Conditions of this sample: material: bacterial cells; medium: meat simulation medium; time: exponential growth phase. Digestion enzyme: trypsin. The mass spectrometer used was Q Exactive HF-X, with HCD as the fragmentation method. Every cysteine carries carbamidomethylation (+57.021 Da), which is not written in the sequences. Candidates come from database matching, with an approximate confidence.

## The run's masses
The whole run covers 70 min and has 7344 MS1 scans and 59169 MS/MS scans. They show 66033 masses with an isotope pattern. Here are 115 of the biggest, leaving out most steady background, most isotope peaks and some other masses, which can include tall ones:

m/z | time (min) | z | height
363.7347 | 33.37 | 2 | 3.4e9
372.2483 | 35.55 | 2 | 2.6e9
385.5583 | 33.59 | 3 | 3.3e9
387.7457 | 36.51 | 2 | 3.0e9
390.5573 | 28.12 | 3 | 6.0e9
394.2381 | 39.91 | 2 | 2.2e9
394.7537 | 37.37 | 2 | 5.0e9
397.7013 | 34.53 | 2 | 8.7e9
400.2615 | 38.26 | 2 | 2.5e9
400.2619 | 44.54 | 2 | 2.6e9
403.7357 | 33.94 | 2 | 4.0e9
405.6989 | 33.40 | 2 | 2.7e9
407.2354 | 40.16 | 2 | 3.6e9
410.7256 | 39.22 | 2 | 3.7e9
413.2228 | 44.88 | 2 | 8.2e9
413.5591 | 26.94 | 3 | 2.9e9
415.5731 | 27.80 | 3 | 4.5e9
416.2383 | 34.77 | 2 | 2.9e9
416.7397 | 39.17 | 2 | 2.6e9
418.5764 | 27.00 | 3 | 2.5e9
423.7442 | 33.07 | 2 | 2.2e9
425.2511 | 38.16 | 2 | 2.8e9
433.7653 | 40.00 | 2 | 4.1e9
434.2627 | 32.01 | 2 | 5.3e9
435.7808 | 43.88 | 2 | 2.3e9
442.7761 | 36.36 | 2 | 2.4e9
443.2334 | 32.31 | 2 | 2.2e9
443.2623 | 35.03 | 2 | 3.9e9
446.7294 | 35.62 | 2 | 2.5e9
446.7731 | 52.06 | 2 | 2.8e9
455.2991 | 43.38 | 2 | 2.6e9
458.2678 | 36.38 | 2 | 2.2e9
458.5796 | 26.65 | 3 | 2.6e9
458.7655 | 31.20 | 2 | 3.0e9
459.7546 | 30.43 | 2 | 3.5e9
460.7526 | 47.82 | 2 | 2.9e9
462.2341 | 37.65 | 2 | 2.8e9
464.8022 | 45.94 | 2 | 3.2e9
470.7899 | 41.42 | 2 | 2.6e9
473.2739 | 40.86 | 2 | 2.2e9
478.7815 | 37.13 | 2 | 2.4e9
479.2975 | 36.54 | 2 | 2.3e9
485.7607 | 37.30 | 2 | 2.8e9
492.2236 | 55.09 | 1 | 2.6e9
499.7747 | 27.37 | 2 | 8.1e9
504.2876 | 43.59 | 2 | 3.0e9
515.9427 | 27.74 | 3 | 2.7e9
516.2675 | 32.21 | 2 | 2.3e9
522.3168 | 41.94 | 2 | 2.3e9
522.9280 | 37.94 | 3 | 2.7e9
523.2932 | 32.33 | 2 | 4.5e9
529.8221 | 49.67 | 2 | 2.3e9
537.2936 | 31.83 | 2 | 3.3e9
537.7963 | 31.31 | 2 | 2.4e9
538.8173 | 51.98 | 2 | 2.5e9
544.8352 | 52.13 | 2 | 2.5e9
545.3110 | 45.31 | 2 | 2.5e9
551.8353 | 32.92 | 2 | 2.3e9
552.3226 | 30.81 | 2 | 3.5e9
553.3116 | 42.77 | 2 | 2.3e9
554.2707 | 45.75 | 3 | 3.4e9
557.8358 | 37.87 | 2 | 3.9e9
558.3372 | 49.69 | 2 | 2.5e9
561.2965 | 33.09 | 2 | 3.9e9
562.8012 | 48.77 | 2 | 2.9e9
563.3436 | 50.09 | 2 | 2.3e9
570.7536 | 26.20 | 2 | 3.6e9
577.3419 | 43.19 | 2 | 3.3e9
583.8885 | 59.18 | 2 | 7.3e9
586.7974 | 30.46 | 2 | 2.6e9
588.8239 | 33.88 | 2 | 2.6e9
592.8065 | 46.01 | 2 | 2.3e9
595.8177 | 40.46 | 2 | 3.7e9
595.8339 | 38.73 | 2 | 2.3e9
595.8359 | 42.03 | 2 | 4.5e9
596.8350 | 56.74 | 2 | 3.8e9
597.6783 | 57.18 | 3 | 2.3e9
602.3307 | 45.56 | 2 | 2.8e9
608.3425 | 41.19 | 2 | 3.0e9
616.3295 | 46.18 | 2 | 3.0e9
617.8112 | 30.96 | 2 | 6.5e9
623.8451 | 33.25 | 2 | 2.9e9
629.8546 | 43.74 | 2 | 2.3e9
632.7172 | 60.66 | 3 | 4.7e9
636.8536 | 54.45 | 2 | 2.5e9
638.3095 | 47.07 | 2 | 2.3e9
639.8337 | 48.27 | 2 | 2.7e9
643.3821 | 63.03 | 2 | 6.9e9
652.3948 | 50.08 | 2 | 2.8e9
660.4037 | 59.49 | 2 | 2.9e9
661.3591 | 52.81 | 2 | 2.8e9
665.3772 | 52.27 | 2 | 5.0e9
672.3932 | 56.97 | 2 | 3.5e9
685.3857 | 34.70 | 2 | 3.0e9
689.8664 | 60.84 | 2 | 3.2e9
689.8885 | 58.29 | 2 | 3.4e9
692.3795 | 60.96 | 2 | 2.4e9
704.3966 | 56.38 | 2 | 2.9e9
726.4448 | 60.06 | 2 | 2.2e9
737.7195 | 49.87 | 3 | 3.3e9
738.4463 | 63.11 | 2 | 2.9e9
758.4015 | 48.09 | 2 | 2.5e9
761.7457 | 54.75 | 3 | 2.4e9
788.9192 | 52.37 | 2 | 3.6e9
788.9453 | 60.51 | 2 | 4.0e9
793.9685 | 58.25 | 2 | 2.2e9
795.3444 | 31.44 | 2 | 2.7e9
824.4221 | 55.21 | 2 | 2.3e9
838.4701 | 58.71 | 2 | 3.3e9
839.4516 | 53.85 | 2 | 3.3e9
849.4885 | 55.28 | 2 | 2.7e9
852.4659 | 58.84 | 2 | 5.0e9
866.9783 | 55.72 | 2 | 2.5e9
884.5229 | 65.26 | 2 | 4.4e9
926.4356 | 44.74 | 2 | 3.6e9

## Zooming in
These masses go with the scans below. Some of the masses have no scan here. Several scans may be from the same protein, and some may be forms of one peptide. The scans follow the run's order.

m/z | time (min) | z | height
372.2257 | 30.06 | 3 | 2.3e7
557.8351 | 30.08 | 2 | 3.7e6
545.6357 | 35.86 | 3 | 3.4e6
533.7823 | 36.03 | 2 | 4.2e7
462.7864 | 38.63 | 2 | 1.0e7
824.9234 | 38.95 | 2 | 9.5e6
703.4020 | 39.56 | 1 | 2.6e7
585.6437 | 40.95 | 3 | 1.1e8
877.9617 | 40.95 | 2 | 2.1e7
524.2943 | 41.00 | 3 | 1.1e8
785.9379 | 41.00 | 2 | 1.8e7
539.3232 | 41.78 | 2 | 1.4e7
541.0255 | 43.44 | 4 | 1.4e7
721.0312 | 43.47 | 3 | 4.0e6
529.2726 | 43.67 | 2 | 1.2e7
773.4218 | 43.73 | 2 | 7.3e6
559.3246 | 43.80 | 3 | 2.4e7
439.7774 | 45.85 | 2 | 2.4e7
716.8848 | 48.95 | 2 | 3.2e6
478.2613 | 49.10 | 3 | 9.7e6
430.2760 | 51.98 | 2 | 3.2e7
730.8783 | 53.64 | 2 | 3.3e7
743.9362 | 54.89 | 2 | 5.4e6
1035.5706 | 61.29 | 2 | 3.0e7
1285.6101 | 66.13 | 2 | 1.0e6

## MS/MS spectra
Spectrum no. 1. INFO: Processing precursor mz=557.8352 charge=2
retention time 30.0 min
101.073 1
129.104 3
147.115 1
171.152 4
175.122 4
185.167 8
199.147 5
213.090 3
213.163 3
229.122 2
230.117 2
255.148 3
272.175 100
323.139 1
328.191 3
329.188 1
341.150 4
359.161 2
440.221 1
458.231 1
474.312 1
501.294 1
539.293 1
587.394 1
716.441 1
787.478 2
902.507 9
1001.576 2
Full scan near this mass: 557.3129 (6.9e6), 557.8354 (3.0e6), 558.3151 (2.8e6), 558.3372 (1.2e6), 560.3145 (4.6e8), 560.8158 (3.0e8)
Peak labels:
147.12  y(1)
474.31  y(5)
587.39  y(6)
716.44  y(7)
787.48  y(8)
902.51  y(9)
1001.58  y(10)
501.29  y(10)++
213.16  b(2)
328.19  b(3)
129.10  y(1)-H2O
185.17  a(2)
Candidates:
#1 IVDAEIAAGKK, 99%
Protein: Inositol 2-dehydrogenase/D-chiro-inositol 3-dehydrogenase (iolG, A0A2X0QQ73)

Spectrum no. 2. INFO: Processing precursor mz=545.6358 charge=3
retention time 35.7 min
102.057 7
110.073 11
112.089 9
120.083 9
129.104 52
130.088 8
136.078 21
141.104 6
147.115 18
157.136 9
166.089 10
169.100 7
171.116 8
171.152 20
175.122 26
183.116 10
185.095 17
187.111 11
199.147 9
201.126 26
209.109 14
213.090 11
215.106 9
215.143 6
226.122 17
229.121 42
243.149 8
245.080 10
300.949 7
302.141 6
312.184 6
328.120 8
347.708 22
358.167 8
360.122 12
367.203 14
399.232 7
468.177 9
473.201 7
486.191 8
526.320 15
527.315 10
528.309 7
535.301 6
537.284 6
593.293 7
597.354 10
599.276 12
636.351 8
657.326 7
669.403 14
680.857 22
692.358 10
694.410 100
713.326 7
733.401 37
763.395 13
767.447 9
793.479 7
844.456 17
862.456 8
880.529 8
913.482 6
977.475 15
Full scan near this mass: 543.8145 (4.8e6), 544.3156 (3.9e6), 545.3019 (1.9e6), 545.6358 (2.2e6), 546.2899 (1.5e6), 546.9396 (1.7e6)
Peak labels:
175.12  y(1)
312.18  y(2)
526.32  y(4)
597.35  y(5)
694.41  y(6)
347.71  y(6)++
793.48  y(7)
213.09  b(2)
328.12  b(3)
486.19  b(5)
599.28  b(6)
713.33  b(7)
468.18  b(5)-H2O
185.10  a(2)
110.07  immonium H
112.09  immonium R-NH3
Candidates:
#1 DPDSAINKVPATIHR via the M+1 peak, 99%
Protein: Threonine synthase (thrC, A0A1D2LFQ4)

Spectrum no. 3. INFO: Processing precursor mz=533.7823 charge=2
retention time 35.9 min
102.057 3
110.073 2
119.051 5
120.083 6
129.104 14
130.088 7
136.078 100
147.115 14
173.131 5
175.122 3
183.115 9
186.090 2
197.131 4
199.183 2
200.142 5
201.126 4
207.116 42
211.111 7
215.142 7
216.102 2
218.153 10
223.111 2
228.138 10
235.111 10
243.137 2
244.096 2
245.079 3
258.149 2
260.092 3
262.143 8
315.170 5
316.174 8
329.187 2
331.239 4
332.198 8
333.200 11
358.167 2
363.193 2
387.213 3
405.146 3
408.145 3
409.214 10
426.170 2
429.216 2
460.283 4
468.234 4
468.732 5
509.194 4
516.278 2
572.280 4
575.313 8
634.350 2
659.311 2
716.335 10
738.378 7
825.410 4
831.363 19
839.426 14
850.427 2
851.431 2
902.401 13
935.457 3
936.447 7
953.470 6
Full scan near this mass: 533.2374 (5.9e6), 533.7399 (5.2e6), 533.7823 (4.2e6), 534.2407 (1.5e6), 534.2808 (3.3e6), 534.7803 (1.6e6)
Peak labels:
147.12  y(1)
218.15  y(2)
331.24  y(3)
460.28  y(4)
575.31  y(5)
738.38  y(6)
839.43  y(7)
953.47  y(8)
228.14  b(2)
329.19  b(3)
129.10  y(1)-H2O
130.09  y(1)-NH3
201.13  y(2)-NH3
935.46  y(8)-H2O
936.45  y(8)-NH3
468.23  y(8)-H2O++
211.11  b(2)-NH3
200.14  a(2)
215.14  EI-CO internal
216.10  NT internal
243.14  EI internal
245.08  DE internal
358.17  DEI internal
408.15  YDE internal
509.19  TYDE internal
102.06  immonium E
136.08  immonium Y
Candidates:
#1 LNTYDEIAK, 99%
Protein: Threonine synthase (thrC, A0A1D2LFQ4)
Another precursor seems to contribute: YADGSYFDK (2+, m/z 533.24): b(2) 235.11, y(2) 262.14, y(3) 409.21, y(4) 572.28, y(5) 659.31, y(6) 716.34, y(7) 831.36, y(8) 902.40

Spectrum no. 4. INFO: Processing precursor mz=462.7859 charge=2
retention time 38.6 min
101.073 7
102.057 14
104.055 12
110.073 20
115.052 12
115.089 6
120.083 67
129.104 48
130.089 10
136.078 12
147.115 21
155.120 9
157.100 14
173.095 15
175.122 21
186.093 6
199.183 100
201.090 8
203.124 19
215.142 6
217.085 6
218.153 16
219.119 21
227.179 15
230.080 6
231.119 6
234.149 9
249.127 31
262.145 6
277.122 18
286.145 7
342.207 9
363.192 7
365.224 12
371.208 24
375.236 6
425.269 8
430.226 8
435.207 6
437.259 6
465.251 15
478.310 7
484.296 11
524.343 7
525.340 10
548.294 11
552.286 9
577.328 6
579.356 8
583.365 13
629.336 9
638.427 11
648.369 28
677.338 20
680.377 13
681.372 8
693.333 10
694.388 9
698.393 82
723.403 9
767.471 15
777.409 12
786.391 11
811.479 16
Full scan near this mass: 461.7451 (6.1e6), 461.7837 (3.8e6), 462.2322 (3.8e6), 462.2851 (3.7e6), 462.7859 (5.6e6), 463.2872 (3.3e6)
Peak labels:
147.12  y(1)
234.15  y(2)
371.21  y(3)
484.30  y(4)
583.37  y(5)
698.39  y(6)
811.48  y(7)
227.18  b(2)
342.21  b(3)
129.10  y(1)-H2O
130.09  y(1)-NH3
680.38  y(6)-H2O
681.37  y(6)-NH3
199.18  a(2)
437.26  VLHS internal
465.25  DVLH internal
110.07  immonium H
Candidates:
#1 LIDVLHSK, 99%
Protein: Lipoprotein (metQ, A0A1D2LEG8)
Another precursor seems to contribute: GGDDTLFAK (2+, m/z 462.23): b(2) 115.05, y(2) 218.15, b(3) 230.08, y(3) 365.22, y(4) 478.31, y(5) 579.36, y(6) 694.39

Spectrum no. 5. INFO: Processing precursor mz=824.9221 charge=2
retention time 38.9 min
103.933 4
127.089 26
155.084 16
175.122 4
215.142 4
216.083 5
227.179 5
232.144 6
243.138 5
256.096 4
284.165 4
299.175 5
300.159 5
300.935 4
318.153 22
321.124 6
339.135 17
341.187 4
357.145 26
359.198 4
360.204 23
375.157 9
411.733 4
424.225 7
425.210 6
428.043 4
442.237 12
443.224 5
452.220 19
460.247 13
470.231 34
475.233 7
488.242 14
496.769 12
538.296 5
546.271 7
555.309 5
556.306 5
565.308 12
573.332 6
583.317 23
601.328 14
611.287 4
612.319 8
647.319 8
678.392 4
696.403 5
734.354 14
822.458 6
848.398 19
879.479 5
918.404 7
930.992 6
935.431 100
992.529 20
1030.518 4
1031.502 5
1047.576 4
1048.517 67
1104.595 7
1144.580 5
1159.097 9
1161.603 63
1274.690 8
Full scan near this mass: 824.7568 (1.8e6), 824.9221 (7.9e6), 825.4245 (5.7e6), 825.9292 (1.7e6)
Peak labels:
175.12  y(1)
232.14  y(2)
360.20  y(3)
475.23  y(4)
546.27  y(5)
647.32  y(6)
734.35  y(7)
848.40  y(8)
935.43  y(9)
1048.52  y(10)
1161.60  y(11)
1274.69  y(12)
375.16  b(4)
488.24  b(5)
601.33  b(6)
918.40  y(9)-NH3
1144.58  y(11)-NH3
256.10  b(3)-H2O
357.15  b(4)-H2O
470.23  b(5)-H2O
583.32  b(6)-H2O
696.40  b(7)-H2O
460.25  a(5)
573.33  a(6)
215.14  TI internal
227.18  IL internal
359.20  GSTI internal
Candidates:
#1 EGSTILISNSTADQGR, 99%
Protein: Lipoprotein (metQ, A0A1D2LEG8)

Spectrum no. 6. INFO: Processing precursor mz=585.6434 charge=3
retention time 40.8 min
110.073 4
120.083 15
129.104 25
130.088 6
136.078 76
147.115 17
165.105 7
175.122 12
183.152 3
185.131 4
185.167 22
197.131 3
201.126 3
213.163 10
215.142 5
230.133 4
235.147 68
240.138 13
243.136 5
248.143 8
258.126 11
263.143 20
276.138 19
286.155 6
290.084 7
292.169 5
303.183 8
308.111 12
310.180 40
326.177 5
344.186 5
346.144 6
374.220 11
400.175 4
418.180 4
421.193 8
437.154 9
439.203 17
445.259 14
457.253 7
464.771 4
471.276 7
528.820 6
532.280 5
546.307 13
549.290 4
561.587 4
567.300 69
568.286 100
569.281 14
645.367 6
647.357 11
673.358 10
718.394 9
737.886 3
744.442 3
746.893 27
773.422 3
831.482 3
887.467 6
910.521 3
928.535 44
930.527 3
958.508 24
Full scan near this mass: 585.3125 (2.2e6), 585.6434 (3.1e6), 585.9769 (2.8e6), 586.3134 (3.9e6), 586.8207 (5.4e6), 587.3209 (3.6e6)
Peak labels:
175.12  y(1)
303.18  y(3)
374.22  y(4)
445.26  y(5)
546.31  y(6)
647.36  y(7)
718.39  y(8)
831.48  y(9)
928.54  y(10)
464.77  y(10)++
528.82  y(11)++
673.36  y(13)++
746.89  y(14)++
263.14  b(2)
286.16  y(3)-NH3
910.52  y(10)-H2O
737.89  y(14)-H2O++
235.15  a(2)
418.18  CEK internal
437.15  FCE internal
120.08  immonium F
136.08  immonium Y
Candidates:
#1 YVFCEKPLATTAAGAR, 99%
Protein: Inositol 2-dehydrogenase/D-chiro-inositol 3-dehydrogenase (iolG, A0A2X0QQ73)

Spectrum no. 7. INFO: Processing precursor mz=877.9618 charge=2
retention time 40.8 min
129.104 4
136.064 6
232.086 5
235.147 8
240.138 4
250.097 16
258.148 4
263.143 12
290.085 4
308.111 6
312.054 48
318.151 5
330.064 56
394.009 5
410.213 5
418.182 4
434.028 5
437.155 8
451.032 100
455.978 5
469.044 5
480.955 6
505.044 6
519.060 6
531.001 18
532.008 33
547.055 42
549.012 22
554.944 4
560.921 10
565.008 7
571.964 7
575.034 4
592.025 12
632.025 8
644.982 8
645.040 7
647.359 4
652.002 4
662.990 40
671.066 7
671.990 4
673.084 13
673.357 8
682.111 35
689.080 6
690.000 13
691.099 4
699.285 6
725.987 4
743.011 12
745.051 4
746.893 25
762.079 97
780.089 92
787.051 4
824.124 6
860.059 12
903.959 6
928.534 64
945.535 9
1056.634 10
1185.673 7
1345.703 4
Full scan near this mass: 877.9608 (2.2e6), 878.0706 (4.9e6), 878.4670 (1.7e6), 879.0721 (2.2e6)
Same neutral mass as scan 6, in a different charge state and at about the same time. The peaks in common include that scan's b(2), y(7), y(10), y(13)++ and y(14)++.
Peak labels:
647.36  y(7)
928.53  y(10)
1056.63  y(11)
1185.67  y(12)
1345.70  y(13)
673.36  y(13)++
746.89  y(14)++
263.14  b(2)
410.21  b(3)
699.29  b(5)
235.15  a(2)
Candidates:
#1 YVFCEKPLATTAAGAR, 90%
Protein: Inositol 2-dehydrogenase/D-chiro-inositol 3-dehydrogenase (iolG, A0A2X0QQ73)

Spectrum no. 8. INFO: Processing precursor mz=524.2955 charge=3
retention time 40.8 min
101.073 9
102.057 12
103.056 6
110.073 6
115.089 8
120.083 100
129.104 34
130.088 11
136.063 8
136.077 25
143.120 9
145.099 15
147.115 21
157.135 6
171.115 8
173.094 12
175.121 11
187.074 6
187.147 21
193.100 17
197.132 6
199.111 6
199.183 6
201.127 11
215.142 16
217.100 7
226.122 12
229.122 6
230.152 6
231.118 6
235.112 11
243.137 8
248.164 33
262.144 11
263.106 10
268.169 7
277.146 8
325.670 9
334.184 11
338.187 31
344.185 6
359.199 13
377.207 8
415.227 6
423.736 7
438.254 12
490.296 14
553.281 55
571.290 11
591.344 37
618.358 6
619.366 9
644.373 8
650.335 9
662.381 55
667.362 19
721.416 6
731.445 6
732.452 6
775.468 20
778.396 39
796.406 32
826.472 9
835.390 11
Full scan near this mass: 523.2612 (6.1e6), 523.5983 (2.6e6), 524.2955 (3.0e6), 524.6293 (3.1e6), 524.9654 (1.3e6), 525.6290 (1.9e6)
Peak labels:
147.12  y(1)
248.16  y(2)
377.21  y(3)
490.30  y(4)
591.34  y(5)
662.38  y(6)
775.47  y(7)
721.42  y(13)++
187.07  b(2)
571.29  b(5)
796.41  b(7)
129.10  y(1)-H2O
130.09  y(1)-NH3
230.15  y(2)-H2O
359.20  y(3)-H2O
644.37  y(6)-H2O
438.25  b(4)-H2O
553.28  b(5)-H2O
277.15  b(5)-H2O++
650.34  b(6)-H2O
325.67  b(6)-H2O++
778.40  b(7)-H2O
102.06  a(1)
143.12  GL-CO internal
145.10  AT-CO internal
171.12  GL internal
173.09  AT internal
187.15  TL-CO internal
197.13  TL-H2O internal
215.14  TL internal
226.12  PQ internal
243.14  LE internal
344.19  TLE internal
415.23  ATLE internal
101.07  immonium Q
Candidates:
#1 EGLRDPQIATLETK, 99%
Protein: Inositol 2-dehydrogenase/D-chiro-inositol 3-dehydrogenase (iolG, A0A2X0QQ73)

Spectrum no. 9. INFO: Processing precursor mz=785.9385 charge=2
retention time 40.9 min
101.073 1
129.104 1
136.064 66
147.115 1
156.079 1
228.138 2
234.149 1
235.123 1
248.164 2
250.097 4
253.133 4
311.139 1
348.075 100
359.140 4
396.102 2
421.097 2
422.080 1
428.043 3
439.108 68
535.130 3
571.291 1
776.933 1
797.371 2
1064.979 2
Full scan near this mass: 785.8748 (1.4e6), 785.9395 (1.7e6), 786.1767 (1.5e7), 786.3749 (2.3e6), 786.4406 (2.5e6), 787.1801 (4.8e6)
Same neutral mass as scan 8, at another charge and at about the same time. Shared peaks include that scan's b(5), y(1) and y(2).
Peak labels:
147.12  y(1)
248.16  y(2)
571.29  b(5)
776.93  p-H2O++
Candidates:
#1 EGLRDPQIATLETK, 60%
Protein: Inositol 2-dehydrogenase/D-chiro-inositol 3-dehydrogenase (iolG, A0A2X0QQ73), if the peptide is right

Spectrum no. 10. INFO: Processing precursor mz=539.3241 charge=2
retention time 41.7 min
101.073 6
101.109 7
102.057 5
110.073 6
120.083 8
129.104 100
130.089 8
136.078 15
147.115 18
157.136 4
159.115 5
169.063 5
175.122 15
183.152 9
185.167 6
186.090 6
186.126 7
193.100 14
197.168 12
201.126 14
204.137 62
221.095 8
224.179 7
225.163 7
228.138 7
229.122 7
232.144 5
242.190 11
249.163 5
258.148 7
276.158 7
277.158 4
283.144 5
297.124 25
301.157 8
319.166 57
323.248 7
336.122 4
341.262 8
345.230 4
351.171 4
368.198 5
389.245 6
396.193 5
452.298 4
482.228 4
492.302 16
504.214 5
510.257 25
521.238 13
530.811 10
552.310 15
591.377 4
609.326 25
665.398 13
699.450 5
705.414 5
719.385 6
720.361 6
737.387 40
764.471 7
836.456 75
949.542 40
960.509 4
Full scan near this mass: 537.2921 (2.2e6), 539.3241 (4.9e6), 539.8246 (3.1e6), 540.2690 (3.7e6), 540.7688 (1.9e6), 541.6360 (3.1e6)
Peak labels:
175.12  y(1)
510.26  y(4)
609.33  y(5)
737.39  y(6)
836.46  y(7)
949.54  y(8)
242.19  b(2)
341.26  b(3)
720.36  y(6)-NH3
224.18  b(2)-H2O
225.16  b(2)-NH3
323.25  b(3)-H2O
452.30  b(4)-NH3
101.11  a(1)
530.81  p-NH3++
101.07  immonium Q
120.08  immonium F
Candidates:
#1 KLVQVGFMR, 99%
Protein: Inositol 2-dehydrogenase/D-chiro-inositol 3-dehydrogenase (iolG, A0A2X0QQ73)

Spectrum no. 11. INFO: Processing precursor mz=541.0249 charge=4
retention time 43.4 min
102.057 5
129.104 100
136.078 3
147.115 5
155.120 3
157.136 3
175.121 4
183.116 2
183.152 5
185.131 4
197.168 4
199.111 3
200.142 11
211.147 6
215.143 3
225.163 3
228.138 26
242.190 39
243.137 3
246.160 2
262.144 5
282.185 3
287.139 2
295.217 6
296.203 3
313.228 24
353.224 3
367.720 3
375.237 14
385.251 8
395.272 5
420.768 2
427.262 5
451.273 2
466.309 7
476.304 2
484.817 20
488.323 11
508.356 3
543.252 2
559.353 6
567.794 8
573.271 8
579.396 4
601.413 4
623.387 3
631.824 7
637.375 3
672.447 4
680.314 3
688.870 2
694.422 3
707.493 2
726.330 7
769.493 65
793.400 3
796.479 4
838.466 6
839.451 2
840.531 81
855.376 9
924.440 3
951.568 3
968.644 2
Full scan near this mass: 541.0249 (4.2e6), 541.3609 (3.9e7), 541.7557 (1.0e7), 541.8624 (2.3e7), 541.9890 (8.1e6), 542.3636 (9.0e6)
Peak labels:
175.12  y(1)
543.25  y(4)
680.31  y(5)
793.40  y(6)
924.44  y(7)
567.79  y(9)++
631.82  y(11)++
102.06  immonium E
Candidates:
#1 QAIDNNEIGAPLMLHCAHR via the M+1 peak, 85%
Protein: Inositol 2-dehydrogenase/D-chiro-inositol 3-dehydrogenase (iolG, A0A2X0QQ73)

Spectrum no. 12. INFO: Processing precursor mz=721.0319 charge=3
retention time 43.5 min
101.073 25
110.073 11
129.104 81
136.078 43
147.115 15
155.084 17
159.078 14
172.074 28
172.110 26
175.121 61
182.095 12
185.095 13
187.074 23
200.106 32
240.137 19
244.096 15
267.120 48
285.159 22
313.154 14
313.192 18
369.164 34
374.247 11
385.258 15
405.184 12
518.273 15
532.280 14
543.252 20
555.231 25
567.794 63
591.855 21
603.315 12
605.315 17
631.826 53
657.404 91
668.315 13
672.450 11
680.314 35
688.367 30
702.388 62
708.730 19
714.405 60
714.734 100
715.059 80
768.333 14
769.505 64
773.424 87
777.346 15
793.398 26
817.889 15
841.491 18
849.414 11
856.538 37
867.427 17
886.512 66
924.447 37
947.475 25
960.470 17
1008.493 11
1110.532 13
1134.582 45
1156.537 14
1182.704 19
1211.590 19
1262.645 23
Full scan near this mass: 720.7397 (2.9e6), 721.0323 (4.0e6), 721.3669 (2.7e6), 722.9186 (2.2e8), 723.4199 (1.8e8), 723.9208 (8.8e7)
Peak labels:
175.12  y(1)
543.25  y(4)
680.31  y(5)
793.40  y(6)
924.45  y(7)
1134.58  y(9)
567.79  y(9)++
603.32  y(10)++
1262.65  y(11)
631.83  y(11)++
688.37  y(12)++
200.11  b(2)
313.19  b(3)
182.10  b(2)-H2O
768.33  b(7)-NH3
1008.49  b(10)-H2O
101.07  a(1)
172.11  a(2)
110.07  immonium H
Candidates:
#1 QAIDNNEIGAPLMLHCAHR via the M+1 peak, 95%
Protein: Inositol 2-dehydrogenase/D-chiro-inositol 3-dehydrogenase (iolG, A0A2X0QQ73)

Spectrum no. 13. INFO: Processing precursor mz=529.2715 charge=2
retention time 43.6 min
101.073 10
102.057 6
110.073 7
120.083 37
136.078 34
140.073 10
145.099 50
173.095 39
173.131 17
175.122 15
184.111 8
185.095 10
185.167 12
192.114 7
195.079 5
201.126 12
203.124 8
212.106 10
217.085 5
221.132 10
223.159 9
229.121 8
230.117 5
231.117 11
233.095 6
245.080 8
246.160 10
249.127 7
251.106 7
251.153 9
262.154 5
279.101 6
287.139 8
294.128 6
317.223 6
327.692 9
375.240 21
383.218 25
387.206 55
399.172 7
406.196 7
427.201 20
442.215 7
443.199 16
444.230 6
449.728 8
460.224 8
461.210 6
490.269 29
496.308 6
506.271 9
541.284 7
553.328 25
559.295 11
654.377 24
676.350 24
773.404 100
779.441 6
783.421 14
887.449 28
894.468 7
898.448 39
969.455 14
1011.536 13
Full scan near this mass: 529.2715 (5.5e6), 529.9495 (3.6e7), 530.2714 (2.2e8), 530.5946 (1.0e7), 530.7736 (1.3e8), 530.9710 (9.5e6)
Peak labels:
317.22  y(3)
779.44  y(7)
894.47  y(8)
279.10  b(2)
251.11  a(2)
136.08  immonium Y
Candidates:
#1 YDEGYLGLK, 90%
Protein: Inositol 2-dehydrogenase/D-chiro-inositol 3-dehydrogenase (iolG, A0A2X0QQ73)

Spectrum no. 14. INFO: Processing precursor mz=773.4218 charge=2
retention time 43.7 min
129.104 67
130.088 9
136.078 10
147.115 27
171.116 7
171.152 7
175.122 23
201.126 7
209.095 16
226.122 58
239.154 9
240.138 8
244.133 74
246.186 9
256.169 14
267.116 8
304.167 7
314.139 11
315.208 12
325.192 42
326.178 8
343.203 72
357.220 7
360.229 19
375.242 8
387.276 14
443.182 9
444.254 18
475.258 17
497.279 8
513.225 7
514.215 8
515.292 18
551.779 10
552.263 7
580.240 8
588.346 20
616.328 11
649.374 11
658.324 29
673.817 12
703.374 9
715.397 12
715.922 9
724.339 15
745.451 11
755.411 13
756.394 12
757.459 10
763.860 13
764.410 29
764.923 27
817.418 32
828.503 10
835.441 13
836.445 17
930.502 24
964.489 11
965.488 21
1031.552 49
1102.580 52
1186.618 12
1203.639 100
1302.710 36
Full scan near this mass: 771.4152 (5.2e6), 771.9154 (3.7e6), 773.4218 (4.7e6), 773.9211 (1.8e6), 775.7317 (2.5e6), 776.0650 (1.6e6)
Peak labels:
147.12  y(1)
246.19  y(2)
360.23  y(3)
475.26  y(4)
588.35  y(5)
703.37  y(6)
817.42  y(7)
930.50  y(8)
1031.55  y(9)
1102.58  y(10)
1203.64  y(11)
1302.71  y(12)
244.13  b(2)
343.20  b(3)
444.25  b(4)
515.29  b(5)
1186.62  b(11)
129.10  y(1)-H2O
130.09  y(1)-NH3
226.12  b(2)-H2O
325.19  b(3)-H2O
326.18  b(3)-NH3
497.28  b(5)-H2O
315.21  a(3)
764.41  p-H2O++
201.13  VT internal
Candidates:
#1 DKVTATINDIDNVK, 99%
Protein: Lipoprotein (metQ, A0A1D2LEG8)

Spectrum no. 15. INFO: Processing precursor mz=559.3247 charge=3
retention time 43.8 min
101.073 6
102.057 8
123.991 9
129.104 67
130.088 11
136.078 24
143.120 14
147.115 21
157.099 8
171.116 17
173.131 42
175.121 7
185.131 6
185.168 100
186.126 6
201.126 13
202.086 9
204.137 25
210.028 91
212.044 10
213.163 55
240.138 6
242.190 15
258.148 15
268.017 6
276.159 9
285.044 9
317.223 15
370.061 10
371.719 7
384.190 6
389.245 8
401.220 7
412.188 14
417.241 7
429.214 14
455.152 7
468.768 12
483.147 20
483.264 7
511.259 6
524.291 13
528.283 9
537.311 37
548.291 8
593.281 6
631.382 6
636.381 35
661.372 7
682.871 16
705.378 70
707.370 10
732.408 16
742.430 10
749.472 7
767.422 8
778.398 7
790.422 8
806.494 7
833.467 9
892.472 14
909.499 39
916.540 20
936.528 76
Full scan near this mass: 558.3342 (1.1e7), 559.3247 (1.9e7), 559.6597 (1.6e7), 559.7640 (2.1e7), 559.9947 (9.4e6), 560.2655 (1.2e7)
Peak labels:
147.12  y(1)
276.16  y(2)
389.25  y(3)
936.53  y(8)
468.77  y(8)++
682.87  y(13)++
732.41  y(14)++
213.16  b(2)
129.10  y(1)-H2O
130.09  y(1)-NH3
258.15  y(2)-H2O
185.17  a(2)
548.29  PHAEI internal
661.37  PHAEIL internal
102.06  immonium E
Candidates:
#1 LVVGASNVPHAEILEK, 90%
Protein: Lipoprotein (metQ, A0A1D2LEG8)

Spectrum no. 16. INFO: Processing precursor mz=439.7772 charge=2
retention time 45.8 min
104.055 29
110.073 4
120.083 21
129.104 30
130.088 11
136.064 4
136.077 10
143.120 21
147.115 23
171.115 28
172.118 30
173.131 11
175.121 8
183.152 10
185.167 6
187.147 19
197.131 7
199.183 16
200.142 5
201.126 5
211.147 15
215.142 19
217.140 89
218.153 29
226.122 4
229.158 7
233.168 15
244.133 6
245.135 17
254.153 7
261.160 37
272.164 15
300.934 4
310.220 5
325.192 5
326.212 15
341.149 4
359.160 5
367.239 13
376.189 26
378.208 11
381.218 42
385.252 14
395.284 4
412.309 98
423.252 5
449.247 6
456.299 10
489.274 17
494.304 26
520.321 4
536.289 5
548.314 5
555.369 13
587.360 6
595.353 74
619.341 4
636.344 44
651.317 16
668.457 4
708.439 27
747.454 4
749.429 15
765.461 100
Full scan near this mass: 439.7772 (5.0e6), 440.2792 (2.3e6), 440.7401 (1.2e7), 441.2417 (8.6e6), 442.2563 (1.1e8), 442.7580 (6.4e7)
Peak labels:
147.12  y(1)
218.15  y(2)
381.22  y(3)
494.30  y(4)
595.35  y(5)
708.44  y(6)
765.46  y(7)
171.12  b(2)
385.25  b(4)
129.10  y(1)-H2O
130.09  y(1)-NH3
200.14  y(2)-H2O
201.13  y(2)-NH3
747.45  y(7)-H2O
367.24  b(4)-H2O
143.12  a(2)
254.15  GIT-H2O internal
272.16  GIT internal
378.21  TLY internal
449.25  TLYA internal
136.08  immonium Y
Candidates:
#1 LGITLYAK, 99%
Protein: Threonine synthase (thrC, A0A1D2LFQ4)
Another precursor seems to contribute: MLFIDNK (2+, m/z 440.74): b(2) 245.14, y(2) 261.16, y(3) 376.19, y(4) 489.27, y(5) 636.34, y(6) 749.43

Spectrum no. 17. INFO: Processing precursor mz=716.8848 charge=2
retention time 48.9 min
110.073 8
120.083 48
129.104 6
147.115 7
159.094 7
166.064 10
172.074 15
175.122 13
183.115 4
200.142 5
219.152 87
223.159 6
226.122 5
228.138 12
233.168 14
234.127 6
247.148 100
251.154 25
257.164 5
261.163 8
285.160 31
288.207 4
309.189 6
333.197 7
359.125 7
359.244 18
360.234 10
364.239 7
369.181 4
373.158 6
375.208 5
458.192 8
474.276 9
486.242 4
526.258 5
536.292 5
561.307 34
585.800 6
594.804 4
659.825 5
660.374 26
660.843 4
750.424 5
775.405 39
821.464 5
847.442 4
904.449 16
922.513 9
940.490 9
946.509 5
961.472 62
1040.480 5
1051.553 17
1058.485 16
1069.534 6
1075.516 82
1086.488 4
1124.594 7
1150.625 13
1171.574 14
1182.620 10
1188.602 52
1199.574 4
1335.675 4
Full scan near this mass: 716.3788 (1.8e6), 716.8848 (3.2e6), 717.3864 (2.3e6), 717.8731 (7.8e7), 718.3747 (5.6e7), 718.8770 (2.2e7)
Peak labels:
147.12  y(1)
526.26  y(4)
940.49  y(8)
1069.53  y(9)
1182.62  y(10)
251.15  b(2)
364.24  b(3)
129.10  y(1)-H2O
223.16  a(2)
110.07  immonium H
120.08  immonium F
Candidates:
#1 IHIEPFGIYSEK, 90%
Protein: Lipoprotein (metQ, A0A1D2LEG8)
Another precursor seems to contribute: VFLNGEDVSDAIR (2+, m/z 717.88): y(1) 175.12, b(2) 247.15, y(2) 288.21, y(3) 359.24, b(3) 360.23, b(4) 474.28, y(5) 561.31, y(6) 660.37, y(7) 775.41, y(8) 904.45, b(9) 961.47, y(10) 1075.52, y(11) 1188.60, y(12) 1335.68

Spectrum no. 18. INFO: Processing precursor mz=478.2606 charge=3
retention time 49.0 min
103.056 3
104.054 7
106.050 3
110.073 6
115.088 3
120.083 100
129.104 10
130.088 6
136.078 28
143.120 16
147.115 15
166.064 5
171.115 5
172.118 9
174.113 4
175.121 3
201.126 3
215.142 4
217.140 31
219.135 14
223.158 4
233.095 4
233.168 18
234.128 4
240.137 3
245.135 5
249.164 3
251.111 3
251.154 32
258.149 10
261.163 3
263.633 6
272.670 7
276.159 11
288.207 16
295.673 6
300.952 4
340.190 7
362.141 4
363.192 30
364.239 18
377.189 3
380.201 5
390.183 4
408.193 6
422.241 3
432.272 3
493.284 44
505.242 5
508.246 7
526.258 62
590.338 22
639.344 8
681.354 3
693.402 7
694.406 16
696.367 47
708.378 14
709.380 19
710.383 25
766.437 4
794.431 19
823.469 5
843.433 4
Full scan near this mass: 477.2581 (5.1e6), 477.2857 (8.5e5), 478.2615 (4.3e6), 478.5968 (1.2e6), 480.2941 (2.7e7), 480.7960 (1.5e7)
The same neutral mass as scan 17, at another charge and at about the same time. Shared peaks include scan 17's b(2), b(3), y(1) and y(4).
Peak labels:
147.12  y(1)
276.16  y(2)
363.19  y(3)
526.26  y(4)
263.63  y(4)++
639.34  y(5)
696.37  y(6)
843.43  y(7)
251.15  b(2)
364.24  b(3)
493.28  b(4)
590.34  b(5)
295.67  b(5)++
794.43  b(7)
129.10  y(1)-H2O
130.09  y(1)-NH3
258.15  y(2)-H2O
508.25  y(4)-H2O
223.16  a(2)
766.44  a(7)
143.12  GI-CO internal
171.12  GI internal
340.19  IEP internal
380.20  HIE internal
110.07  immonium H
120.08  immonium F
136.08  immonium Y
Candidates:
#1 IHIEPFGIYSEK, 99%
Protein: Lipoprotein (metQ, A0A1D2LEG8)

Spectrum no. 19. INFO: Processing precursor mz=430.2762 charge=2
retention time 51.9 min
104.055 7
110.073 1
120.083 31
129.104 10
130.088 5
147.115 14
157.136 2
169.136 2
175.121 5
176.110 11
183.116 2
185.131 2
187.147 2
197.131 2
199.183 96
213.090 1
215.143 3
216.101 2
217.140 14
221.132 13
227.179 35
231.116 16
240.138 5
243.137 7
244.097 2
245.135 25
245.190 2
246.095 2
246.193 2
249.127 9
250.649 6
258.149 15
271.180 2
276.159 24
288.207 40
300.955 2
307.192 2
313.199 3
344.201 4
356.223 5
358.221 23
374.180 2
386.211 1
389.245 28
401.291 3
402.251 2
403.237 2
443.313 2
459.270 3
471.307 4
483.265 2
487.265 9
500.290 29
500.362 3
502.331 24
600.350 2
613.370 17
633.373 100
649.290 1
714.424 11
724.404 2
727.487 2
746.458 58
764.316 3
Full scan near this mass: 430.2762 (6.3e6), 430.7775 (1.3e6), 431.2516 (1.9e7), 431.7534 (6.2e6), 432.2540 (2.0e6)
Peak labels:
147.12  y(1)
276.16  y(2)
389.25  y(3)
502.33  y(4)
633.37  y(5)
746.46  y(6)
227.18  b(2)
358.22  b(3)
471.31  b(4)
129.10  y(1)-H2O
130.09  y(1)-NH3
258.15  y(2)-H2O
199.18  a(2)
443.31  a(4)
215.14  LE-CO internal
217.14  LM-CO internal
243.14  LE internal
245.14  LM internal
356.22  LLE internal
487.27  MLLE internal
104.06  immonium M
Candidates:
#1 ILMLLEK, 99%
Protein: Lipoprotein (metQ, A0A1D2LEG8)

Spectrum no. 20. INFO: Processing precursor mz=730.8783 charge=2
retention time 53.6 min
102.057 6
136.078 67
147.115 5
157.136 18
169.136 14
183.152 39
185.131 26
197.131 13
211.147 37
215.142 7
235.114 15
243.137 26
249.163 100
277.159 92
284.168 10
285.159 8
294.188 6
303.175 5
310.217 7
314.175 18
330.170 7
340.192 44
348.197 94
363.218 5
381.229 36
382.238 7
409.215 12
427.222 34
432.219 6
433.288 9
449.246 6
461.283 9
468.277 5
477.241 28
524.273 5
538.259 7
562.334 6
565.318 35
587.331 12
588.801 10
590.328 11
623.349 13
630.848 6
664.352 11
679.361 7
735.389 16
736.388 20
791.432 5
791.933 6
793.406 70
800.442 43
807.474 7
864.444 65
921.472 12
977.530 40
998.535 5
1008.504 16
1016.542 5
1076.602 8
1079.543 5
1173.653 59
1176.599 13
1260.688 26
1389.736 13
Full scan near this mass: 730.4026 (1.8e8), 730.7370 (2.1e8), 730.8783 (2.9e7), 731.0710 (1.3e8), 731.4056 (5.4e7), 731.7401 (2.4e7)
Peak labels:
664.35  y(6)
735.39  y(7)
921.47  y(8)
1008.50  y(9)
1079.54  y(10)
1176.60  y(11)
588.80  y(11)++
285.16  b(3)
102.06  immonium E
Candidates:
#1 IGNPASWAFAEAAR, 90%
Protein: Threonine synthase (thrC, A0A1D2LFQ4)
Another precursor seems to contribute: IYALEPLESPVLAGGNPSPHK (3+, m/z 730.40): y(1) 147.12, b(2) 277.16, b(3) 348.20, y(3) 381.23, b(4) 461.28, y(5) 565.32, b(5) 590.33, y(6) 679.36, y(7) 736.39, y(8) 793.41, y(9) 864.44, y(10) 977.53, b(9) 1016.54, y(11) 1076.60, y(12) 1173.65, y(13) 1260.69, y(14) 1389.74

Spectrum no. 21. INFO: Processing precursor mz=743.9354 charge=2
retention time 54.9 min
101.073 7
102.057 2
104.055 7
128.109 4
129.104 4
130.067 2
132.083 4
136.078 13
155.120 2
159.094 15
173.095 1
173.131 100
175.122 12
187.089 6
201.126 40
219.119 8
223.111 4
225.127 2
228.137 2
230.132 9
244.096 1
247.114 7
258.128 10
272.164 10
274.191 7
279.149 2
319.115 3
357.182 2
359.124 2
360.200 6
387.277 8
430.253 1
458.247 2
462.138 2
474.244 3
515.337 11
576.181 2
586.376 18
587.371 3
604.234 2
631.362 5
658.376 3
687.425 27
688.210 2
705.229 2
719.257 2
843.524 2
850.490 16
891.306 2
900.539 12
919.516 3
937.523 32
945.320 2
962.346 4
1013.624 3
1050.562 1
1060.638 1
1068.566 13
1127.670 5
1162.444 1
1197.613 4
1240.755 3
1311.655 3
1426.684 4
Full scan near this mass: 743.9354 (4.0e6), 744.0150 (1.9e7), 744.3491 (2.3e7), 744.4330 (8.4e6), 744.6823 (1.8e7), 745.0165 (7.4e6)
Peak labels:
175.12  y(1)
631.36  y(7)
843.52  y(9)
900.54  y(10)
1013.62  y(11)
1127.67  y(12)
1240.76  y(13)
247.11  b(2)
360.20  b(3)
474.24  b(4)
219.12  a(2)
104.06  immonium M
Candidates:
#1 M[+15.9949]VLNIGVIGTGAIGR, 90%
Protein: Inositol 2-dehydrogenase/D-chiro-inositol 3-dehydrogenase (iolG, A0A2X0QQ73)

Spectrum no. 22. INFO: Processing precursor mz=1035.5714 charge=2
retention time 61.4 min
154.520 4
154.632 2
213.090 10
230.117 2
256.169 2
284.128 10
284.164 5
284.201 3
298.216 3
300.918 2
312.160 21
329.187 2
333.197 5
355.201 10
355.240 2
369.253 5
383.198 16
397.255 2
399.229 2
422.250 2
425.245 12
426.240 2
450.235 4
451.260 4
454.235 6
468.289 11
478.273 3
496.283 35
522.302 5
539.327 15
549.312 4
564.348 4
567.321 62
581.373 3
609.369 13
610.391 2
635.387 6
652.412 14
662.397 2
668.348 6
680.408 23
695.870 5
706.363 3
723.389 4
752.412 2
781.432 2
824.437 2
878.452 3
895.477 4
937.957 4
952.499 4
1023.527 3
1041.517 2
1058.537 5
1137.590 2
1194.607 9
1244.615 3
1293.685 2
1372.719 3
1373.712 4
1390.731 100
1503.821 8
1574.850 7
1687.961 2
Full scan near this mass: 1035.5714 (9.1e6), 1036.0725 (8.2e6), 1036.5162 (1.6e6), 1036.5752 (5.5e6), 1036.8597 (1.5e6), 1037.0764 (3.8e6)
Peak labels:
333.20  y(2)
668.35  y(5)
781.43  y(6)
895.48  y(7)
952.50  y(8)
1023.53  y(9)
1137.59  y(10)
1194.61  y(11)
1293.69  y(12)
1390.73  y(13)
695.87  y(13)++
752.41  y(14)++
284.13  b(3)
383.20  b(4)
496.28  b(5)
567.32  b(6)
680.41  b(7)
1503.82  b(16)
878.45  y(7)-NH3
1372.72  y(13)-H2O
1373.71  y(13)-NH3
478.27  b(5)-H2O
549.31  b(6)-H2O
662.40  b(7)-H2O
355.20  a(4)
468.29  a(5)
539.33  a(6)
652.41  a(7)
213.09  PD internal
284.20  VLA internal
298.22  LAI internal
312.16  PDV internal
329.19  NIT internal
399.23  DVLA internal
425.25  PDVL internal
609.37  PDVLAI internal
Candidates:
#1 APDVLAIPVGNAGNITAYWK, 99%
Protein: Threonine synthase (thrC, A0A1D2LFQ4)

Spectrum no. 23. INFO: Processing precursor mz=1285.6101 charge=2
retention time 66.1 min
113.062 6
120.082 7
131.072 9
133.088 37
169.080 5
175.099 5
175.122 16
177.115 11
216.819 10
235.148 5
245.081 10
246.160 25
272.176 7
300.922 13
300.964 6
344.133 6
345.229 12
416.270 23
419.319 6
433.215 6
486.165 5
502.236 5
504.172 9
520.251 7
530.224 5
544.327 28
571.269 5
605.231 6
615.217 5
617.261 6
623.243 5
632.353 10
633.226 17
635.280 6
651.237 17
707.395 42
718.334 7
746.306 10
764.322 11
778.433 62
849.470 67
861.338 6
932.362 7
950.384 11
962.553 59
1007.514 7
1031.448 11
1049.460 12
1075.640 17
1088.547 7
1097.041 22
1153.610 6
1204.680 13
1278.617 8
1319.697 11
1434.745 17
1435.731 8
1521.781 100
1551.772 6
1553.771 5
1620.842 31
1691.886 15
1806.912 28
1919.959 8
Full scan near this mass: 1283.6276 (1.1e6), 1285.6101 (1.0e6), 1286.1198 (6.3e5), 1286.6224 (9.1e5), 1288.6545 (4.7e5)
Peak labels:
175.12  y(1)
246.16  y(2)
345.23  y(3)
416.27  y(4)
544.33  y(5)
707.40  y(6)
778.43  y(7)
849.47  y(8)
962.55  y(9)
1075.64  y(10)
1204.68  y(11)
1434.75  y(13)
1521.78  y(14)
1620.84  y(15)
1691.89  y(16)
1806.91  y(17)
245.08  b(2)
504.17  b(5)
651.24  b(6)
764.32  b(7)
950.38  b(9)
1049.46  b(10)
633.23  b(6)-H2O
746.31  b(7)-H2O
861.34  b(8)-H2O
1031.45  b(10)-H2O
623.24  a(6)
433.22  N[+0.9840]GFI internal
120.08  immonium F
Candidates:
#1 DESN[+0.9840]GFIDAVSDDEILAAYQAVAR, 95%
Protein: Threonine synthase (thrC, A0A1D2LFQ4)

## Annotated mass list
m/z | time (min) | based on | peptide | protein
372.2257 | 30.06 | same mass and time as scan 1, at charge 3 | IVDAEIAAGKK | iolG
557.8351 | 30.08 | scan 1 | IVDAEIAAGKK | iolG
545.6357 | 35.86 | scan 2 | DPDSAINKVPATIHR via the M+1 peak | thrC
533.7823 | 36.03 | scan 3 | LNTYDEIAK | thrC
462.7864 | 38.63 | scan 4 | LIDVLHSK | metQ
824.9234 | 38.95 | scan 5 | EGSTILISNSTADQGR | metQ
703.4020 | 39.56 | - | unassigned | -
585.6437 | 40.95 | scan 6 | YVFCEKPLATTAAGAR | iolG
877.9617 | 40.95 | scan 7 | YVFCEKPLATTAAGAR | iolG
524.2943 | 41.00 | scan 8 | EGLRDPQIATLETK | iolG
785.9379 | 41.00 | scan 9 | EGLRDPQIATLETK (uncertain) | iolG, if the peptide is right
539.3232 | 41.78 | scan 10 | KLVQVGFMR | iolG
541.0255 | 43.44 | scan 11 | QAIDNNEIGAPLMLHCAHR via the M+1 peak | iolG
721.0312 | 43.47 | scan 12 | QAIDNNEIGAPLMLHCAHR via the M+1 peak | iolG
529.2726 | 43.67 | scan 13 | YDEGYLGLK | iolG
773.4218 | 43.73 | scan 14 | DKVTATINDIDNVK | metQ
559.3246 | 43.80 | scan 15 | LVVGASNVPHAEILEK | metQ
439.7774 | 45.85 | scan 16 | LGITLYAK | thrC
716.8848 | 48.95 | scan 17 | IHIEPFGIYSEK | metQ
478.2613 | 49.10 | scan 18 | IHIEPFGIYSEK | metQ
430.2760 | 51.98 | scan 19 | ILMLLEK | metQ
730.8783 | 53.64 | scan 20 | IGNPASWAFAEAAR | thrC
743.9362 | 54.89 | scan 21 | M[+15.9949]VLNIGVIGTGAIGR | iolG
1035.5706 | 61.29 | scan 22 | APDVLAIPVGNAGNITAYWK | thrC
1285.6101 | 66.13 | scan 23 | DESN[+0.9840]GFIDAVSDDEILAAYQAVAR | thrC

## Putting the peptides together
- Scans 1, 6, 7, 8, 10, 11, 12, 13 and 21: 7 peptides of Inositol 2-dehydrogenase/D-chiro-inositol 3-dehydrogenase (iolG, A0A2X0QQ73). These scans cover residues 1-15, 92-107, 109-127, 129-156 and 205-218 of its 337 residues. Scan 9 may belong here too.
- Scans 2, 3, 16, 20, 22 and 23: 6 peptides of Threonine synthase (thrC, A0A1D2LFQ4). These scans cover residues 41-48, 176-195, 240-277 and 320-343 of its 351 residues.
- Scans 4, 5, 14, 15, 17, 18 and 19: 6 peptides of Lipoprotein (metQ, A0A1D2LEG8). These scans cover residues 32-47, 107-118, 127-149, 161-174 and 246-253 of its 271 residues.